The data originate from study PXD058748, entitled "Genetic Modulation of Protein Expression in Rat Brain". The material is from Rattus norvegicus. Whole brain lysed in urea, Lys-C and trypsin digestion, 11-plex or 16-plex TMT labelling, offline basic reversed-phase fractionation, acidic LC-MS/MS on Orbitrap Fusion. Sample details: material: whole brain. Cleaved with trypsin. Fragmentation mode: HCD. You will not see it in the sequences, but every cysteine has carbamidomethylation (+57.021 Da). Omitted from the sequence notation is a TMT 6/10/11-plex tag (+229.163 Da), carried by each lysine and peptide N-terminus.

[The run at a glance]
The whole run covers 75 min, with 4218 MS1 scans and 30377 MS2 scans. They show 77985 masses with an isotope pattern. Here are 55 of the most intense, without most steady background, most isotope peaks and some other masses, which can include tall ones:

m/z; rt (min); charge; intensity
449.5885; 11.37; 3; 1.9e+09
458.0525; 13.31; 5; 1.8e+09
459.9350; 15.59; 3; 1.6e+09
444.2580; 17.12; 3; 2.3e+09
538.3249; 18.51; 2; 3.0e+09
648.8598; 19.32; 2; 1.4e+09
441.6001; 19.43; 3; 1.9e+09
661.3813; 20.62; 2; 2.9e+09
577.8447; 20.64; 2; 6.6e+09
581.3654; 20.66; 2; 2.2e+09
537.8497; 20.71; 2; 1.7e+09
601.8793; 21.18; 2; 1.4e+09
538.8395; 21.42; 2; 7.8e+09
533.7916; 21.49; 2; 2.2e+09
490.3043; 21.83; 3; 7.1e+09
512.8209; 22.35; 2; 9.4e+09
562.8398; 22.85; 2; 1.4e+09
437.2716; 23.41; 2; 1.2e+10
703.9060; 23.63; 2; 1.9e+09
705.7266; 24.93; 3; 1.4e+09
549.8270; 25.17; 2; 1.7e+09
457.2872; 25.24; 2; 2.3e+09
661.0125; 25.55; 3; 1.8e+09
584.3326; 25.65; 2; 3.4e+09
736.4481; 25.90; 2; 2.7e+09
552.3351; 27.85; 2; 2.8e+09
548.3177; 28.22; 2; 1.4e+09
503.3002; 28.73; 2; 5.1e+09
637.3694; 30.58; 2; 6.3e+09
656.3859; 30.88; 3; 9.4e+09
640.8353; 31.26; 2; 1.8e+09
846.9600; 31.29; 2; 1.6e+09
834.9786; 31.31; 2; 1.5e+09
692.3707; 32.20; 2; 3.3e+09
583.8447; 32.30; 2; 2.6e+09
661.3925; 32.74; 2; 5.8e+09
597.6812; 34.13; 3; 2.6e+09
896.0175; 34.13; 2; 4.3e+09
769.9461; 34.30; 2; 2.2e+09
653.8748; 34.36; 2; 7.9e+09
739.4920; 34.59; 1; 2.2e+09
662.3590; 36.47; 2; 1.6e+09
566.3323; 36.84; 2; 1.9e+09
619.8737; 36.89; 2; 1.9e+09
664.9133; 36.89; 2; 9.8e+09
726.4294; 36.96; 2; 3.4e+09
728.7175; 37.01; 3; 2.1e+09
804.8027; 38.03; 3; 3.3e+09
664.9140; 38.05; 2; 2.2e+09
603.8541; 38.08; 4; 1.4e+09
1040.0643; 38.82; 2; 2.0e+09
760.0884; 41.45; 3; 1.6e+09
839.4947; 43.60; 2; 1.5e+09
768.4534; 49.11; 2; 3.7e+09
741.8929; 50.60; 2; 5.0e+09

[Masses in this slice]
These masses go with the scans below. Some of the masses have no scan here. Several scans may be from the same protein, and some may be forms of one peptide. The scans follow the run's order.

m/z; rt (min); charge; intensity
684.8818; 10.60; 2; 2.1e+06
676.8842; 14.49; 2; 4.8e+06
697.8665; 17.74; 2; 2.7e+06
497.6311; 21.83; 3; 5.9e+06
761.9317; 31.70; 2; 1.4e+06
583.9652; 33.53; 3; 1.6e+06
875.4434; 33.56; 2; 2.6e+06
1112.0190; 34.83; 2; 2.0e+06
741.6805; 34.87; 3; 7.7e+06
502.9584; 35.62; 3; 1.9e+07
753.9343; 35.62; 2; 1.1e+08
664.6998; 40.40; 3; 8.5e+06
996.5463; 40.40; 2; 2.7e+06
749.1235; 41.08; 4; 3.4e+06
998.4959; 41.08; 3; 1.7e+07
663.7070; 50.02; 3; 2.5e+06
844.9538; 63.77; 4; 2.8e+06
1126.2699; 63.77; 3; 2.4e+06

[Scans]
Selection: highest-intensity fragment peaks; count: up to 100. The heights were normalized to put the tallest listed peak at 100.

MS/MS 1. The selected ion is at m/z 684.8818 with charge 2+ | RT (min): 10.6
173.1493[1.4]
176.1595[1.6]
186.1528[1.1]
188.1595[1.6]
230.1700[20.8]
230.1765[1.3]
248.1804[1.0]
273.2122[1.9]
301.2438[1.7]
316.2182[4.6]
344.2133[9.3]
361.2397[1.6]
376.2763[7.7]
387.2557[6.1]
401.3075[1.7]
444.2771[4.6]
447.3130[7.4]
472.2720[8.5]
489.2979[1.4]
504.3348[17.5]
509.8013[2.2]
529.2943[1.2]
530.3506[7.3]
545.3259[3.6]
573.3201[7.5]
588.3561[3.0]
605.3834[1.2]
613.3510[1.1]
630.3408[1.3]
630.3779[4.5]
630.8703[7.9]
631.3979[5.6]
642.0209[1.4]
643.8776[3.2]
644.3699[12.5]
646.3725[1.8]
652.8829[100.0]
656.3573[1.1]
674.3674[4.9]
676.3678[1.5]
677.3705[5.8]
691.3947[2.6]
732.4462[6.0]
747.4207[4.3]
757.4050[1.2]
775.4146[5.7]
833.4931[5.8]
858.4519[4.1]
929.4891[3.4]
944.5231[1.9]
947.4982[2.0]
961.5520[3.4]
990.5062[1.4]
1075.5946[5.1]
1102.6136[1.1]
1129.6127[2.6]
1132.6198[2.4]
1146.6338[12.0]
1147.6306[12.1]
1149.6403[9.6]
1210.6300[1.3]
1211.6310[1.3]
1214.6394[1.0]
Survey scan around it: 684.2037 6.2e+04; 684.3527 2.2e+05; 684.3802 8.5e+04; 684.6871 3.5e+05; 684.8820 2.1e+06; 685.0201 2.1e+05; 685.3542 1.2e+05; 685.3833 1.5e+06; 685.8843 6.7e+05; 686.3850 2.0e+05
What it could be:
1. NQTTTM[+15.9949]AK - 0.99
Marked peaks:
230.1700 whole tag
316.2182 a1
344.2133 b1
376.2763 y1
444.2771 a2
447.3130 y2
472.2720 b2
530.3506 y3-CH4SO
545.3259 a3
573.3201 b3
631.3979 y4-CH4SO
646.3725 a4
652.8829 prec-CH4SO^2+
656.3573 b4-H2O
674.3674 b4
676.3678 prec-NH3^2+
732.4462 y5-CH4SO
747.4207 a5
757.4050 b5-H2O
775.4146 b5
833.4931 y6-CH4SO
858.4519 b6-CH4SO
929.4891 b7-CH4SO
961.5520 y7-CH4SO

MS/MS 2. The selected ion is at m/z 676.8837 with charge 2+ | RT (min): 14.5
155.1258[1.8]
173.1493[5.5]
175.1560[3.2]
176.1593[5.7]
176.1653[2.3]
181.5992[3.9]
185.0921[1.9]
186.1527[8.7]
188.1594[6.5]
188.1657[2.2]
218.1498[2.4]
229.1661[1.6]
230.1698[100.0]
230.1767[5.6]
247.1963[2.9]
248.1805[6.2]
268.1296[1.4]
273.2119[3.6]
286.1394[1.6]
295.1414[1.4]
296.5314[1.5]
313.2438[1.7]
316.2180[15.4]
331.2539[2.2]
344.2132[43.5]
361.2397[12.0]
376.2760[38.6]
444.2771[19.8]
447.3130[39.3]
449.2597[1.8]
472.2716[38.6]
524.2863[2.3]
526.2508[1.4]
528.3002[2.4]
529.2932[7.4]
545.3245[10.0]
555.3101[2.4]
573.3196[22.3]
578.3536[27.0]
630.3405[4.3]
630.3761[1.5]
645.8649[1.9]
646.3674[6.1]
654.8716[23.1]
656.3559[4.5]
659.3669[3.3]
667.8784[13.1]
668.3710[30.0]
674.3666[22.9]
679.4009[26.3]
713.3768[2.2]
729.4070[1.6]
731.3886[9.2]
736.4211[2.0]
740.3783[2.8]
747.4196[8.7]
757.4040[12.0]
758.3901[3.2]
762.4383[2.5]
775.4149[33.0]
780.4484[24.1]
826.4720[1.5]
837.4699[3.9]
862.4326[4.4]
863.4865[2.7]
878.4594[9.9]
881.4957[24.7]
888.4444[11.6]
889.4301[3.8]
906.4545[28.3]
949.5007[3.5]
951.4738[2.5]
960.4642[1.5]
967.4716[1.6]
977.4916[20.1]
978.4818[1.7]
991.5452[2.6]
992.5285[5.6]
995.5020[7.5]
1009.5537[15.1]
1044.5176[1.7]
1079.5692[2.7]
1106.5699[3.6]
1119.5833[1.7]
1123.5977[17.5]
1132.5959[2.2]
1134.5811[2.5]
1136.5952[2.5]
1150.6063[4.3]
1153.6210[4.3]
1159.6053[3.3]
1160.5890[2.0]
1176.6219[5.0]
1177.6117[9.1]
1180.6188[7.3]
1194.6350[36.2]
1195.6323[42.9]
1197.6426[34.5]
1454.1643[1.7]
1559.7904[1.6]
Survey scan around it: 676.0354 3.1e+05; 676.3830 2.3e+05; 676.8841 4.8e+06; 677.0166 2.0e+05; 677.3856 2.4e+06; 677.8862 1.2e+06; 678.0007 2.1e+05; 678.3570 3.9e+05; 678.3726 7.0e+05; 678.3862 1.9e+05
Relative to scan 1, this peptide measures about 16.00 Da lighter. The peaks in common include that scan's b1, b2, b3, b4, b5, y1 and y2.
What it could be:
1. NQTTTMAK - 0.99
Marked peaks:
230.1698 whole tag
316.2180 a1
344.2132 b1
376.2760 y1
444.2771 a2
447.3130 y2
472.2716 b2
545.3245 a3
555.3101 b3-H2O
573.3196 b3
578.3536 y3
646.3674 a4
656.3559 b4-H2O
667.8784 prec-H2O^2+
668.3710 prec-NH3^2+
674.3666 b4
679.4009 y4
747.4196 a5
757.4040 b5-H2O
758.3901 b5-NH3
762.4383 y5-H2O
775.4149 b5
780.4484 y5
863.4865 y6-H2O
878.4594 a6
881.4957 y6
888.4444 b6-H2O
889.4301 b6-NH3
906.4545 b6
949.5007 a7
960.4642 b7-NH3
977.4916 b7
991.5452 y7-H2O
992.5285 y7-NH3
1009.5537 y7

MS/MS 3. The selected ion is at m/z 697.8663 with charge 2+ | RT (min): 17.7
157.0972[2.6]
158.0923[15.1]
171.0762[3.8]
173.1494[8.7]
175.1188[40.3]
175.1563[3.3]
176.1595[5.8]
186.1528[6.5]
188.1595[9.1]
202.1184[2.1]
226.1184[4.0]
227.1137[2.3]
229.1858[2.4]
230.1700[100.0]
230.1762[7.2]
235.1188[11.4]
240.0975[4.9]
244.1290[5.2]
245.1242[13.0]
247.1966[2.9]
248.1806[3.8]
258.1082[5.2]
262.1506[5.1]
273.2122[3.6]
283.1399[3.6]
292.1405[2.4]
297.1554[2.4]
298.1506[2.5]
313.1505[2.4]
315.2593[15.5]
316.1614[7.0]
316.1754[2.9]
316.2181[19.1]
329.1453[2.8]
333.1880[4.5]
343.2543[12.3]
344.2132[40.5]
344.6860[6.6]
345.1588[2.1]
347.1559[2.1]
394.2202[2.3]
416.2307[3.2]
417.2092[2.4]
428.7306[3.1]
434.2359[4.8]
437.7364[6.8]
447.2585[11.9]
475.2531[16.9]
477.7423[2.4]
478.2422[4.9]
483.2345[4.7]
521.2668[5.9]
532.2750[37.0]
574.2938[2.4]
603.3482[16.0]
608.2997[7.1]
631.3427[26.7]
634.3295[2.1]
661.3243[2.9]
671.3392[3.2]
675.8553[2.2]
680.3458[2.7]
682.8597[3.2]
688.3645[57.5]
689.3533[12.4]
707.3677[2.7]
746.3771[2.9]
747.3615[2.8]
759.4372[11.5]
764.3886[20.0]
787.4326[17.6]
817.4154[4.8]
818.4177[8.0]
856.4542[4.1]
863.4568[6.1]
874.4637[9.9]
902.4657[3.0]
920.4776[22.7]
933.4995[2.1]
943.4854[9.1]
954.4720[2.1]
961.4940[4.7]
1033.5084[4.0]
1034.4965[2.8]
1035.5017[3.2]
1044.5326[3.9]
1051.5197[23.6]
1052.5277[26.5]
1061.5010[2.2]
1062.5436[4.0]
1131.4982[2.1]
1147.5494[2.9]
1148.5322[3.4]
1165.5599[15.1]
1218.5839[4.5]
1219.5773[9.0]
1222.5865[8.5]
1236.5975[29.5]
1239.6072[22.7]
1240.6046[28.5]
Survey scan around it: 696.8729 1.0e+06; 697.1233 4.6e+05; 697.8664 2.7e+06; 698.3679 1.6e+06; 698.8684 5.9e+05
What it could be:
1. NMGVGVSSTASR - 0.99
Marked peaks:
157.0972 internal GV
158.0923 y1-NH3
175.1188 y1
226.1184 internal GVS-H2O
230.1700 whole tag
244.1290 internal GVS
245.1242 y2-NH3
262.1506 y2
316.1614 y3-NH3
316.2181 a1
333.1880 y3
344.2132 b1
345.1588 internal MGVG
347.1559 internal SSTA
417.2092 y4-NH3
434.2359 y4
447.2585 a2
475.2531 b2
521.2668 y5
532.2750 b3
603.3482 a4
608.2997 y6
631.3427 b4
671.3392 b5-NH3
688.3645 b5
689.3533 prec-NH3^2+
707.3677 y7
746.3771 y8-H2O
747.3615 y8-NH3
759.4372 a6
764.3886 y8
787.4326 b6
856.4542 b7-H2O
863.4568 y9
874.4637 b7
902.4657 y10-H2O
920.4776 y10
933.4995 a8
943.4854 b8-H2O
961.4940 b8
1033.5084 y11-H2O
1034.4965 y11-NH3
1035.5017 y11-NH3 isotope
1044.5326 b9-H2O
1051.5197 y11
1052.5277 y11 isotope
1062.5436 b9

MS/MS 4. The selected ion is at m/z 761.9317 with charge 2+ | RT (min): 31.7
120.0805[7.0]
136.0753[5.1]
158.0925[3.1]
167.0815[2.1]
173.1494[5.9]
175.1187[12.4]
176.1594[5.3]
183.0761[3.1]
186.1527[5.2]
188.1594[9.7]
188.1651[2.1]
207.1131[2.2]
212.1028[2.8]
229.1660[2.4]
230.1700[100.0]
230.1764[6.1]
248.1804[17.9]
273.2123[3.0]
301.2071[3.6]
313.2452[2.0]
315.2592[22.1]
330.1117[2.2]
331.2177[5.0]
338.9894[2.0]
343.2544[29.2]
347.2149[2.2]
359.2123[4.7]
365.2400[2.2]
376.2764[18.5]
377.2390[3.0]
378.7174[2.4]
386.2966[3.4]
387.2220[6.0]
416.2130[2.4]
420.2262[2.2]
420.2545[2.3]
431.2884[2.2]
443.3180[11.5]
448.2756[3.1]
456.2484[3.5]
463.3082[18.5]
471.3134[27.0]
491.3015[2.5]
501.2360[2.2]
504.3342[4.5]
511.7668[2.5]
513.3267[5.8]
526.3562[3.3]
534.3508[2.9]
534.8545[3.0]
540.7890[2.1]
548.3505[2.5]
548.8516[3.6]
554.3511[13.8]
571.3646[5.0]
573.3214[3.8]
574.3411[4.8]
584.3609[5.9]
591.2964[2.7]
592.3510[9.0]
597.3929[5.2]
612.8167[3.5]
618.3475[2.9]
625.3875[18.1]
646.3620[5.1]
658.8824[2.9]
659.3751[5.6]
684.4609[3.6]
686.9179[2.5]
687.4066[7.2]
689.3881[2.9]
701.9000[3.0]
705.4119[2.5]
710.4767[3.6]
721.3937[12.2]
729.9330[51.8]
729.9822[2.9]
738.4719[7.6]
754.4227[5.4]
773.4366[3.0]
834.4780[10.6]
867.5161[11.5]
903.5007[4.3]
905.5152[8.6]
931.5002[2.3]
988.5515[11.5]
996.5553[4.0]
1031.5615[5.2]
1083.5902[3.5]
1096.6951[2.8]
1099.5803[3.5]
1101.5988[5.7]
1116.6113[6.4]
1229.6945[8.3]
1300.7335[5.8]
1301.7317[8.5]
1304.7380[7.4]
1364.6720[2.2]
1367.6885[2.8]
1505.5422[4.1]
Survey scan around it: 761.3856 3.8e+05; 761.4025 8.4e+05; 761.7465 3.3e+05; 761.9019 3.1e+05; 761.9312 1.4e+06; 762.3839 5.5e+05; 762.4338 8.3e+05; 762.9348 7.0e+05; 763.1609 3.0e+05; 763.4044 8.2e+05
What it could be:
1. LQM[+15.9949]AIEESK - 0.99
Marked peaks:
230.1700 whole tag
315.2592 a1
343.2544 b1
376.2764 y1
443.3180 a2
463.3082 y2
471.3134 b2
554.3511 b3-CH4SO
574.3411 y3-H2O
592.3510 y3
618.3475 b3
625.3875 b4-CH4SO
689.3881 b4
721.3937 y4
729.9330 prec-CH4SO^2+
738.4719 b5-CH4SO
834.4780 y5
867.5161 b6-CH4SO
905.5152 y6
988.5515 y7-CH4SO
996.5553 b7-CH4SO
1083.5902 b8-CH4SO
1116.6113 y8-CH4SO

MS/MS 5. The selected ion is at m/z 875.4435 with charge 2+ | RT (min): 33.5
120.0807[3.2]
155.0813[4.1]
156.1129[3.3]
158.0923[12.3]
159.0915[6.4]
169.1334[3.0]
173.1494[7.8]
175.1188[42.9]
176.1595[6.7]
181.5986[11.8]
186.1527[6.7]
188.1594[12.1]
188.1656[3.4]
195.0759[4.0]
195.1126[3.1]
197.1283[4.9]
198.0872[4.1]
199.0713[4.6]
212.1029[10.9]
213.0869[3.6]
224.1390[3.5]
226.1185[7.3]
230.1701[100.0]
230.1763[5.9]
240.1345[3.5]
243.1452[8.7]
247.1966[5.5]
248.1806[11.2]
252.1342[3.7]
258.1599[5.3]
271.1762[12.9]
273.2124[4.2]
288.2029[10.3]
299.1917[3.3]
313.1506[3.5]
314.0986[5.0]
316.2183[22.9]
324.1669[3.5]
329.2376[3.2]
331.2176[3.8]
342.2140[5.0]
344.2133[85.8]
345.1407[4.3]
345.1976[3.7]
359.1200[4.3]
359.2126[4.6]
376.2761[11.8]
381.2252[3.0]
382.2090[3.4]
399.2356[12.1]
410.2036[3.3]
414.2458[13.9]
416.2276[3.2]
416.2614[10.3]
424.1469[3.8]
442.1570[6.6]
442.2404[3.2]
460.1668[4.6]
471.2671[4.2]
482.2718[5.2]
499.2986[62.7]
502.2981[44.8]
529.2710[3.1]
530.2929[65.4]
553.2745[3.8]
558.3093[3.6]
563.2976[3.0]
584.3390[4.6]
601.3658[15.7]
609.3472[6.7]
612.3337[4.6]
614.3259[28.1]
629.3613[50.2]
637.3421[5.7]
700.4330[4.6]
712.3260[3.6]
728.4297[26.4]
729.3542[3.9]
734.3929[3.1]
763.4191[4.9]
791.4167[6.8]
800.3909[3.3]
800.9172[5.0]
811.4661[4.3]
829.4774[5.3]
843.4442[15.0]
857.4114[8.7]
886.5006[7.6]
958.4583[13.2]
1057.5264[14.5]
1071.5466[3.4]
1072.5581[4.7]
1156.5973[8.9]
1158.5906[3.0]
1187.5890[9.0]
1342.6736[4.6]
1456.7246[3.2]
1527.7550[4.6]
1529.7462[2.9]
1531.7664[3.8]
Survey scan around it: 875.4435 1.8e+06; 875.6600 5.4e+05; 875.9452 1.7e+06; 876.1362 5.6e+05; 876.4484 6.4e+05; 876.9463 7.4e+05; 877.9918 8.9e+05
What it could be:
1. NWVVTGADDM[+15.9949]QIR - 0.99
Marked peaks:
158.0923 y1-NH3
159.0915 imm(W)
175.1188 y1
230.1701 whole tag
271.1762 y2-NH3
288.2029 y2
316.2183 a1
344.2133 b1
345.1407 internal TGAD
359.1200 internal GADD
399.2356 y3-NH3
416.2614 y3
499.2986 y4-CH4SO
502.2981 a2
530.2929 b2
563.2976 y4
601.3658 a3
612.3337 b3-NH3
614.3259 y5-CH4SO
629.3613 b3
700.4330 a4
728.4297 b4
729.3542 y6-CH4SO
800.3909 y7-CH4SO
811.4661 b5-H2O
829.4774 b5
843.4442 prec-CH4SO^2+
857.4114 y8-CH4SO
886.5006 b6
958.4583 y9-CH4SO
1057.5264 y10-CH4SO
1072.5581 b8
1156.5973 y11-CH4SO
1187.5890 b9
1342.6736 y12-CH4SO

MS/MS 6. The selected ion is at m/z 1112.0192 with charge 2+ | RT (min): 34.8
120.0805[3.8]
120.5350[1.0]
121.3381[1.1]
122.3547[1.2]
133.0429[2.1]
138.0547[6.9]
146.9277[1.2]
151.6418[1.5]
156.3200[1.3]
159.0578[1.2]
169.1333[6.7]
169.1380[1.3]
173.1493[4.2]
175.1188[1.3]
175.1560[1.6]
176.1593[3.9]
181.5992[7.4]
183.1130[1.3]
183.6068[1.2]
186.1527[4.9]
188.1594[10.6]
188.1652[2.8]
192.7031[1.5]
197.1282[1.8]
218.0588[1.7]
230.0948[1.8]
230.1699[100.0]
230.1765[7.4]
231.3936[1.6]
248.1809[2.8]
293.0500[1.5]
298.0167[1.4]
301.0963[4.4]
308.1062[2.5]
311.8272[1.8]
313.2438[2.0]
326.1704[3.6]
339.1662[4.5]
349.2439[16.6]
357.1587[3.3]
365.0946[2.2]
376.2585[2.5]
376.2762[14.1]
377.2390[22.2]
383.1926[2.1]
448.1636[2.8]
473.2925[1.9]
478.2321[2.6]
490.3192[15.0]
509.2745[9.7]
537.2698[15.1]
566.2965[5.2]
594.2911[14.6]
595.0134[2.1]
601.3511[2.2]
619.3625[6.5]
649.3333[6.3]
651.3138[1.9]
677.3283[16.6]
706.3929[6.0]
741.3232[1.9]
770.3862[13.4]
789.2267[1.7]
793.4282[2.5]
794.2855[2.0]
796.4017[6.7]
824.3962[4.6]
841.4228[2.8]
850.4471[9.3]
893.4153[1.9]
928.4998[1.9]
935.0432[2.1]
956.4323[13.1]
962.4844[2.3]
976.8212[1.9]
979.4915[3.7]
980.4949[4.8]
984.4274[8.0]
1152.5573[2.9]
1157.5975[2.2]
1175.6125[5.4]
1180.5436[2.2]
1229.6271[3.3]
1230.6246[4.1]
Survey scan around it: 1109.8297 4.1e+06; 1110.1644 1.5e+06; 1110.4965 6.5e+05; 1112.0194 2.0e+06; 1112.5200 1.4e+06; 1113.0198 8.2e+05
What it could be:
1. FCGM[+15.9949]FCPVEGSSENK - 0.99
Marked peaks:
120.0805 imm(F)
133.0429 imm(C(cam))
230.1699 whole tag
326.1704 internal PVE
349.2439 a1
357.1587 internal CPV
365.0946 internal CGM[+15.9949]
376.2762 y1
377.2390 b1
383.1926 internal PVEG
473.2925 y2-NH3
490.3192 y2
509.2745 a2
537.2698 b2
566.2965 a3
594.2911 b3
601.3511 y3-H2O
619.3625 y3
677.3283 b4-CH4SO
706.3929 y4
741.3232 b4
793.4282 y5
824.3962 b5-CH4SO
850.4471 y6
979.4915 y7
984.4274 b6-CH4SO
1157.5975 y9-H2O
1175.6125 y9
1180.5436 b8-CH4SO

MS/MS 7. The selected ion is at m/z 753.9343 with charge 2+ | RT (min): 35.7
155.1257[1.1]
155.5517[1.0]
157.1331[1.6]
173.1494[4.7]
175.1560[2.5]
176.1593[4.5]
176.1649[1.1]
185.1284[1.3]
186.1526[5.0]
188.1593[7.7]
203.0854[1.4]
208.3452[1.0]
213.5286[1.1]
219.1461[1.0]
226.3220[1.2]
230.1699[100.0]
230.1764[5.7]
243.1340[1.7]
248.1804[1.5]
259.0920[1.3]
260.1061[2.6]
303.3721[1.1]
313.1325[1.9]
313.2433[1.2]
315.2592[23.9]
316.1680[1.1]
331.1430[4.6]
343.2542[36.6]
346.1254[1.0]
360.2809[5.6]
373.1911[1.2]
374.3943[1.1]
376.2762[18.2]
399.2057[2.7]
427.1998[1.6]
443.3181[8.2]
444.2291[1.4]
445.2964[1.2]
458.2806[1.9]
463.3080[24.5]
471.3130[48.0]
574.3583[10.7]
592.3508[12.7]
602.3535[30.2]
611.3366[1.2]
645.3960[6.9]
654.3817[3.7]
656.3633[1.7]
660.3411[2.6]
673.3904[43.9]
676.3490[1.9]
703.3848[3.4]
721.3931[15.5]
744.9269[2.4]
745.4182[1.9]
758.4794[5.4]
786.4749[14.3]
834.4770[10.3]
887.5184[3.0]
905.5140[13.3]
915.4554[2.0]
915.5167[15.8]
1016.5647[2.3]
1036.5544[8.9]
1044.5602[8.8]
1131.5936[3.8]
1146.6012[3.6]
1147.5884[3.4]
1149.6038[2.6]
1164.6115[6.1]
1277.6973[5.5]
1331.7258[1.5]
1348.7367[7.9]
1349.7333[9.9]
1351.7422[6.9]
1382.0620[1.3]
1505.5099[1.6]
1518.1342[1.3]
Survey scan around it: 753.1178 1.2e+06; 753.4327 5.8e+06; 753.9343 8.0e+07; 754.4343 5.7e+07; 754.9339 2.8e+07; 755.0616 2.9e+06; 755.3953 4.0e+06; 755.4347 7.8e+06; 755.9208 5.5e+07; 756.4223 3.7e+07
Against scan 4, the neutral mass is about 15.99 Da lighter. Shared peaks include that scan's b1, b2, y1, y2, y3, y4, y5 and y6. Moved by the same mass: that scan's b3 to 602.3535, b4 to 673.3904.
What it could be:
1. LQMAIEESK - 0.99
Marked peaks:
157.1331 internal AI-CO
185.1284 internal AI
203.0854 internal MA
230.1699 whole tag
243.1340 internal IE
259.0920 internal EE
260.1061 internal QM
315.2592 a1
316.1680 internal MAI
331.1430 internal QMA
343.2542 b1
346.1254 internal EES
376.2762 y1
443.3181 a2
444.2291 internal QMAI
445.2964 y2-H2O
463.3080 y2
471.3130 b2
574.3583 a3
592.3508 y3
602.3535 b3
645.3960 a4
656.3633 b4-NH3
673.3904 b4
703.3848 y4-H2O
721.3931 y4
744.9269 prec-H2O^2+
745.4182 prec-NH3^2+
758.4794 a5
786.4749 b5
834.4770 y5
887.5184 a6
905.5140 y6
915.5167 b6
1016.5647 a7
1036.5544 y7
1044.5602 b7
1131.5936 b8
1146.6012 y8-H2O
1147.5884 y8-NH3
1164.6115 y8

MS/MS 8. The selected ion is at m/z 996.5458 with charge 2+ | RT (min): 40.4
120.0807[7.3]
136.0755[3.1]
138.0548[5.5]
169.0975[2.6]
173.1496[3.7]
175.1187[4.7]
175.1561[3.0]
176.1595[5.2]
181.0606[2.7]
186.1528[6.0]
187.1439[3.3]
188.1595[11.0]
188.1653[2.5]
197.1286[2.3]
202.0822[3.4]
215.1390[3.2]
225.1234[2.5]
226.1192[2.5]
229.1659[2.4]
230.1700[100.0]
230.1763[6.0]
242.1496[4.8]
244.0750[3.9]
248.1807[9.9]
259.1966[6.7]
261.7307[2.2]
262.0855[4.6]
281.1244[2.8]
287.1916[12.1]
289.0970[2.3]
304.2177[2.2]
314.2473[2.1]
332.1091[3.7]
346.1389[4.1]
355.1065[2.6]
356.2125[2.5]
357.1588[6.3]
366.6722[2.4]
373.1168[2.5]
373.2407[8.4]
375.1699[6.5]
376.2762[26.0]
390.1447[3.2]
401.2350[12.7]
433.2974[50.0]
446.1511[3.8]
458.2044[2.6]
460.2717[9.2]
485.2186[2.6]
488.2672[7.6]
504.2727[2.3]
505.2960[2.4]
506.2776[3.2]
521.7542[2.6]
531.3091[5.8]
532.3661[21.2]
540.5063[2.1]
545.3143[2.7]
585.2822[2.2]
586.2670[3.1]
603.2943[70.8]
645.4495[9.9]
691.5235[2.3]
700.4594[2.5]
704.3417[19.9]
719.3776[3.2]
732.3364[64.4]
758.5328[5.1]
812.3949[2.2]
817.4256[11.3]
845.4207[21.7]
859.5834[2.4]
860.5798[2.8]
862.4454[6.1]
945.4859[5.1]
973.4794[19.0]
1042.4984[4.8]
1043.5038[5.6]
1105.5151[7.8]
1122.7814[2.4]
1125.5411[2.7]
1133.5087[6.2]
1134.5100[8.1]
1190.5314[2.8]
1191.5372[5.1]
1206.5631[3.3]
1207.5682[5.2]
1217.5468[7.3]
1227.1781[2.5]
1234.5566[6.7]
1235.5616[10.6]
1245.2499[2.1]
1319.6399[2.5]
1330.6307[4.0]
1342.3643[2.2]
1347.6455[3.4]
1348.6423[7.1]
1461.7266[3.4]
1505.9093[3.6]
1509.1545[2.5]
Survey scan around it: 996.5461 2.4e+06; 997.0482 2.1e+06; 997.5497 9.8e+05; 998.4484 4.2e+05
What it could be:
1. GNSDELQCTLLVGK - 0.99
Marked peaks:
187.1439 internal TL-CO
197.1286 internal TL-H2O
202.0822 internal NS
215.1390 internal TL
230.1700 whole tag
242.1496 internal LQ
244.0750 internal CT-H2O
259.1966 a1
262.0855 internal CT
287.1916 b1
289.0970 internal QC
332.1091 internal SDE
357.1588 internal CTL-H2O
373.2407 a2
375.1699 internal CTL
376.2762 y1
390.1447 internal QCT
401.2350 b2
433.2974 y2
446.1511 internal NSDE
460.2717 a3
488.2672 b3
532.3661 y3
585.2822 b4-H2O
586.2670 b4-NH3
603.2943 b4
645.4495 y4
704.3417 a5
732.3364 b5
758.5328 y5
817.4256 a6
845.4207 b6
859.5834 y6
945.4859 a7
973.4794 b7
1105.5151 a8
1133.5087 b8
1134.5100 b8 isotope
1206.5631 a9
1234.5566 b9
1319.6399 a10
1347.6455 b10

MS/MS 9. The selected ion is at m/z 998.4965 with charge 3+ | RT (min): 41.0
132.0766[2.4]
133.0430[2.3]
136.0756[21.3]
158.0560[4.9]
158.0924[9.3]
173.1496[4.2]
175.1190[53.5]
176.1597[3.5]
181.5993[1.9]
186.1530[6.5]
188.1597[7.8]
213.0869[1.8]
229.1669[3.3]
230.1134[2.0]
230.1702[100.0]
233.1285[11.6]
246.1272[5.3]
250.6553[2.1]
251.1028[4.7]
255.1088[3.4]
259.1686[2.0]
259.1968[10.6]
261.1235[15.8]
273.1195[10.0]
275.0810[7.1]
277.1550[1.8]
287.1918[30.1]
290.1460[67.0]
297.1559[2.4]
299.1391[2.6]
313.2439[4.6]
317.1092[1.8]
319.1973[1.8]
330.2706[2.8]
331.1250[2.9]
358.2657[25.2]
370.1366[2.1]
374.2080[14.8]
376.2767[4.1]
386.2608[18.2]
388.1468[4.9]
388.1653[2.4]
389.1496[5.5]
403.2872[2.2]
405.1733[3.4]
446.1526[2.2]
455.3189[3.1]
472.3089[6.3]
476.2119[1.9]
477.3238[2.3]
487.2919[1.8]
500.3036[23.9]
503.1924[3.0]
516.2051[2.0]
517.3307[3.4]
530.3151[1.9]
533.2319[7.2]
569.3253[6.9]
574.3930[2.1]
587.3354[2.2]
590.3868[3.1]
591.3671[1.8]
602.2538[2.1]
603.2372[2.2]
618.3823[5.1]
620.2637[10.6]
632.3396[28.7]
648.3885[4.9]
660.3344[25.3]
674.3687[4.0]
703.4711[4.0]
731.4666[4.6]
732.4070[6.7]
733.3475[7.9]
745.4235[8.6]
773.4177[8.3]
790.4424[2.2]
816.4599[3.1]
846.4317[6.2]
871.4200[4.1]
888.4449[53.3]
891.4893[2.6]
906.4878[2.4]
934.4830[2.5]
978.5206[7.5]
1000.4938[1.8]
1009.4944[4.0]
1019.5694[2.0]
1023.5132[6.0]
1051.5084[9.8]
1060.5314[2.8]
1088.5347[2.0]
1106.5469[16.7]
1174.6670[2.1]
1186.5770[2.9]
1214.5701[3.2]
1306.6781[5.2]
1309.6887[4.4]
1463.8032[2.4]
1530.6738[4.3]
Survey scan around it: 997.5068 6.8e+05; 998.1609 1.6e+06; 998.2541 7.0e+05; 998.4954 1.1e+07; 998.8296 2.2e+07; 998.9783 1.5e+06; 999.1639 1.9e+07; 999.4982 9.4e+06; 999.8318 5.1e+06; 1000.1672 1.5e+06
What it could be:
1. GVNCIDYYSGGDKPYLISGADDR - 0.99
Marked peaks:
133.0430 imm(C(cam))
136.0756 imm(Y)
158.0924 y1-NH3
175.1190 y1
230.1702 whole tag
233.1285 internal PY-CO
251.1028 internal YS
259.1968 a1
261.1235 internal PY
273.1195 y2-NH3
275.0810 internal NC
277.1550 internal YL
287.1918 b1
290.1460 y2
317.1092 internal SGGD
331.1250 internal SGAD
358.2657 a2
374.2080 internal PYL
386.2608 b2
388.1468 y3-NH3
388.1653 internal NCI
389.1496 internal CID
405.1733 y3
455.3189 internal KP
472.3089 a3
476.2119 y4
487.2919 internal PYLI
500.3036 b3
503.1924 internal NCID
516.2051 y5-NH3
530.3151 internal GDK
533.2319 y5
587.3354 internal GGDK
602.2538 y6-H2O
603.2372 y6-NH3
618.3823 internal KPY
620.2637 y6
632.3396 a4
660.3344 b4
731.4666 internal KPYL
732.4070 y11^2+
733.3475 y7
745.4235 a5
773.4177 b5
846.4317 y8
871.4200 b6-NH3
888.4449 b6
1009.4944 y9
1023.5132 a7
1051.5084 b7
1088.5347 y10-H2O
1106.5469 y10
1186.5770 a8
1214.5701 b8
1463.8032 y11
1530.6738 b12

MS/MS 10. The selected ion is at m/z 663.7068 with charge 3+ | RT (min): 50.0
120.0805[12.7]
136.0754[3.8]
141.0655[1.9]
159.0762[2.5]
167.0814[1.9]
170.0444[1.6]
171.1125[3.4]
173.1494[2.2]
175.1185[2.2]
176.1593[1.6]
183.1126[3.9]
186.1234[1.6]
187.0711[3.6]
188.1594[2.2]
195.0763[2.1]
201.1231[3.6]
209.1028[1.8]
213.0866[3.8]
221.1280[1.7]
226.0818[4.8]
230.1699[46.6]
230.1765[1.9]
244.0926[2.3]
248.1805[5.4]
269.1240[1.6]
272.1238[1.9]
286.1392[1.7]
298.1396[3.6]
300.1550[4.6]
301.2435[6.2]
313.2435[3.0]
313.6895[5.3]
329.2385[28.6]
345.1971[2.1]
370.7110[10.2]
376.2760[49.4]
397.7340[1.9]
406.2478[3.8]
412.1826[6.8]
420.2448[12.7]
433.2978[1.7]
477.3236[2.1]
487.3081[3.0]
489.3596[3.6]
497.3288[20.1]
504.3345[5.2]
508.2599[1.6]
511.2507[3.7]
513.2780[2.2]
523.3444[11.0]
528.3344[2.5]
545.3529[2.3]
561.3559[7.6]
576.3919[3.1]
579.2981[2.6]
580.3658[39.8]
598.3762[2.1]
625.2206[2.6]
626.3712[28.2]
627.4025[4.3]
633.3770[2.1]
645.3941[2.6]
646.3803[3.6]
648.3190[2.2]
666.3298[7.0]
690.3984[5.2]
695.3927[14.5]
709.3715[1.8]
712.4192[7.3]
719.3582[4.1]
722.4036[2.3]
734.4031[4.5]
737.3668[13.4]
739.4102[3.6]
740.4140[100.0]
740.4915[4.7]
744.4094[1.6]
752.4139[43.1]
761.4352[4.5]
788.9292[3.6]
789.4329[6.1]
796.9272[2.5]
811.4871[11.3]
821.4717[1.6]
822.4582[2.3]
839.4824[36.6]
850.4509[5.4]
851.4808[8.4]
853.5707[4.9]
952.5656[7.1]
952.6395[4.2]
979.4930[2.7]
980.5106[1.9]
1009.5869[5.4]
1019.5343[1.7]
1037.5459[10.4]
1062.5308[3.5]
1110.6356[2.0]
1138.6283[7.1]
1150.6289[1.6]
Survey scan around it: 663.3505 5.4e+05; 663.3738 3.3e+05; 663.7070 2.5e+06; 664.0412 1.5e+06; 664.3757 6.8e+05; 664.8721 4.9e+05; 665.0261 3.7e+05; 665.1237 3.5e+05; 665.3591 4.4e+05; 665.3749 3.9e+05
What it could be:
1. VPAENVLGEVGDGFK - 0.99
Marked peaks:
120.0805 imm(F)
159.0762 internal GE-CO
171.1125 internal LG
187.0711 internal GE
226.0818 internal EN-H2O
230.1699 whole tag
244.0926 internal EN
272.1238 internal VGD
286.1392 internal GEV
298.1396 internal PAE
300.1550 internal LGE
301.2435 a1
329.2385 b1
376.2760 y1
412.1826 internal PAEN
497.3288 b3
511.2507 internal PAENV
523.3444 y2
580.3658 y3
598.3762 a4
626.3712 b4
695.3927 y4
712.4192 a5
722.4036 b5-H2O
734.4031 y5-H2O
740.4140 b5
752.4139 y5
811.4871 a6
821.4717 b6-H2O
822.4582 b6-NH3
839.4824 b6
851.4808 y6
952.5656 b7
1009.5869 b8
1019.5343 y8-H2O
1037.5459 y8
1110.6356 a9
1138.6283 b9
1150.6289 y9

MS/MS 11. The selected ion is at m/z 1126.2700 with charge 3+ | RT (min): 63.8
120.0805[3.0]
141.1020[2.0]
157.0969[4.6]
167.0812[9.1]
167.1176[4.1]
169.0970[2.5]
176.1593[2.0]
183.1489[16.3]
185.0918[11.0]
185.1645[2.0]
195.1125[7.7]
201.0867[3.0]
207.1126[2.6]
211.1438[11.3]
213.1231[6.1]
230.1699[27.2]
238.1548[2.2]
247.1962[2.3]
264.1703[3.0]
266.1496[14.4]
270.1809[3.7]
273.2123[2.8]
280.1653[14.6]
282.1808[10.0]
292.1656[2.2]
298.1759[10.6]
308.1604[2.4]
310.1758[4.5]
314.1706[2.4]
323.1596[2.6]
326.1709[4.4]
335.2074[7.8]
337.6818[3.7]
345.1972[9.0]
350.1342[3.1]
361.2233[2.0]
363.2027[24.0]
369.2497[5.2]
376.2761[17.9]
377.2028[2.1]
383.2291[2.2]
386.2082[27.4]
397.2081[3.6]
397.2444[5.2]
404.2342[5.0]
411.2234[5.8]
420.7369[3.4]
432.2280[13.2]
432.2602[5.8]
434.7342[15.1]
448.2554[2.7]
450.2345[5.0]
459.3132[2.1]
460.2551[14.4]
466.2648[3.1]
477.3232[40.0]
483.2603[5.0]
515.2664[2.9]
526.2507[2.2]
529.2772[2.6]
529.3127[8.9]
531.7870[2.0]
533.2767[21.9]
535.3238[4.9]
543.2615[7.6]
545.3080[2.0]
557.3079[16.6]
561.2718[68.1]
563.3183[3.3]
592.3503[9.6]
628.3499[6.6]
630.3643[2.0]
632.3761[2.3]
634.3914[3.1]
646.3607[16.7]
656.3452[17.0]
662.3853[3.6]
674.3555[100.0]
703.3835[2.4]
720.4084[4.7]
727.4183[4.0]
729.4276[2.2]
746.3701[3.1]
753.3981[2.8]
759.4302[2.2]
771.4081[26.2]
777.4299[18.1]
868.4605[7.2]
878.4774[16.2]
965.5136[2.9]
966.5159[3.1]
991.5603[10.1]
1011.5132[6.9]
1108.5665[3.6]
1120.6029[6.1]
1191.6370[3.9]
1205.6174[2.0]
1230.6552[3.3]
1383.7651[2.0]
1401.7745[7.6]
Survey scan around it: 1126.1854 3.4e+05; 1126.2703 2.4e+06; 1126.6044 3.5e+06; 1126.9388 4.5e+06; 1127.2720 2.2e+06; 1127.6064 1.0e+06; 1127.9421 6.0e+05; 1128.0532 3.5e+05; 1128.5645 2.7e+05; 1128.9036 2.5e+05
What it could be:
1. DSELPPPPPAPSLVSFDPLAELTGQDTK - 0.99
Marked peaks:
120.0805 imm(F)
141.1020 internal PA-CO
157.0969 internal PS-CO
167.0812 internal PS-H2O
167.1176 internal PP-CO
169.0970 internal PA
183.1489 internal LP-CO
185.0918 internal PS
195.1125 internal PP
201.0867 internal AE
211.1438 internal LP
230.1699 whole tag
266.1496 internal PPA
280.1653 internal PSL-H2O
282.1808 internal PLA
292.1656 internal PPP
298.1759 internal PSL
314.1706 internal LAE
326.1709 internal DPL
345.1972 b1
350.1342 internal SFD
363.2027 internal PPPA
376.2761 y1
397.2081 internal DPLA
397.2444 internal PSLV
404.2342 a2
411.2234 internal PLAE
432.2280 b2
450.2345 internal PPAPS
459.3132 y2-H2O
460.2551 internal PPPPA
466.2648 internal PAPSL
477.3232 y2
533.2767 a3
543.2615 b3-H2O
557.3079 internal PPPPPA
561.2718 b3
563.3183 internal PPAPSL
592.3503 y3
646.3607 a4
656.3452 b4-H2O
674.3555 b4
703.3835 y4-NH3
720.4084 y4
753.3981 b5-H2O
771.4081 b5
777.4299 y5
868.4605 b6
878.4774 y6
965.5136 b7
966.5159 b7 isotope
991.5603 y7
1120.6029 y8
1191.6370 y9
1230.6552 b10
1383.7651 y11-H2O
1401.7745 y11

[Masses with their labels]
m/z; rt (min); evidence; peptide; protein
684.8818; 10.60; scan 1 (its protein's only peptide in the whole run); NQTTTM[+15.9949]AK; Nup54 (rests on one peptide)
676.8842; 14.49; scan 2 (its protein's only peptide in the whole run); NQTTTMAK; Nup54 (rests on one peptide)
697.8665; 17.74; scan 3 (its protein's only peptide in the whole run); NMGVGVSSTASR; Slc22a5 (rests on one peptide)
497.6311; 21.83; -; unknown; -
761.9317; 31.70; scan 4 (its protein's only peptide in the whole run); LQM[+15.9949]AIEESK; Epn1 (rests on one peptide)
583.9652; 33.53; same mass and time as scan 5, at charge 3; NWVVTGADDM[+15.9949]QIR; Copb2
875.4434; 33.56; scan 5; NWVVTGADDM[+15.9949]QIR; Copb2
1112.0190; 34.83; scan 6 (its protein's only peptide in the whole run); FCGM[+15.9949]FCPVEGSSENK; Dpysl2 (rests on one peptide)
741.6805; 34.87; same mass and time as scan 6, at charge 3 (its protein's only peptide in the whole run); FCGM[+15.9949]FCPVEGSSENK; Dpysl2 (rests on one peptide)
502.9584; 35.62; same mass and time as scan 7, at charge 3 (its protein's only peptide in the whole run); LQMAIEESK; Epn1 (rests on one peptide)
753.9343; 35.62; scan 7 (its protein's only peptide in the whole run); LQMAIEESK; Epn1 (rests on one peptide)
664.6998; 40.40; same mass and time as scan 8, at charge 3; GNSDELQCTLLVGK; Rimbp2
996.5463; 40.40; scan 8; GNSDELQCTLLVGK; Rimbp2
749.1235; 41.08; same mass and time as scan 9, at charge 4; GVNCIDYYSGGDKPYLISGADDR; Copb2
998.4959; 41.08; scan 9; GVNCIDYYSGGDKPYLISGADDR; Copb2
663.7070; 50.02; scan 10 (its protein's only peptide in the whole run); VPAENVLGEVGDGFK; Acadvl (rests on one peptide)
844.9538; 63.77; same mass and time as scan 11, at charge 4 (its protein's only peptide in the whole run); DSELPPPPPAPSLVSFDPLAELTGQDTK; Tnip1 (rests on one peptide)
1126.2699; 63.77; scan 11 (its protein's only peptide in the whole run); DSELPPPPPAPSLVSFDPLAELTGQDTK; Tnip1 (rests on one peptide)

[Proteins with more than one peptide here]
- Scans 5 and 9: 2 peptides of Coatomer subunit beta' (Copb2, O35142). These scans cover residues 70-82 and 187-209 of its 905 residues.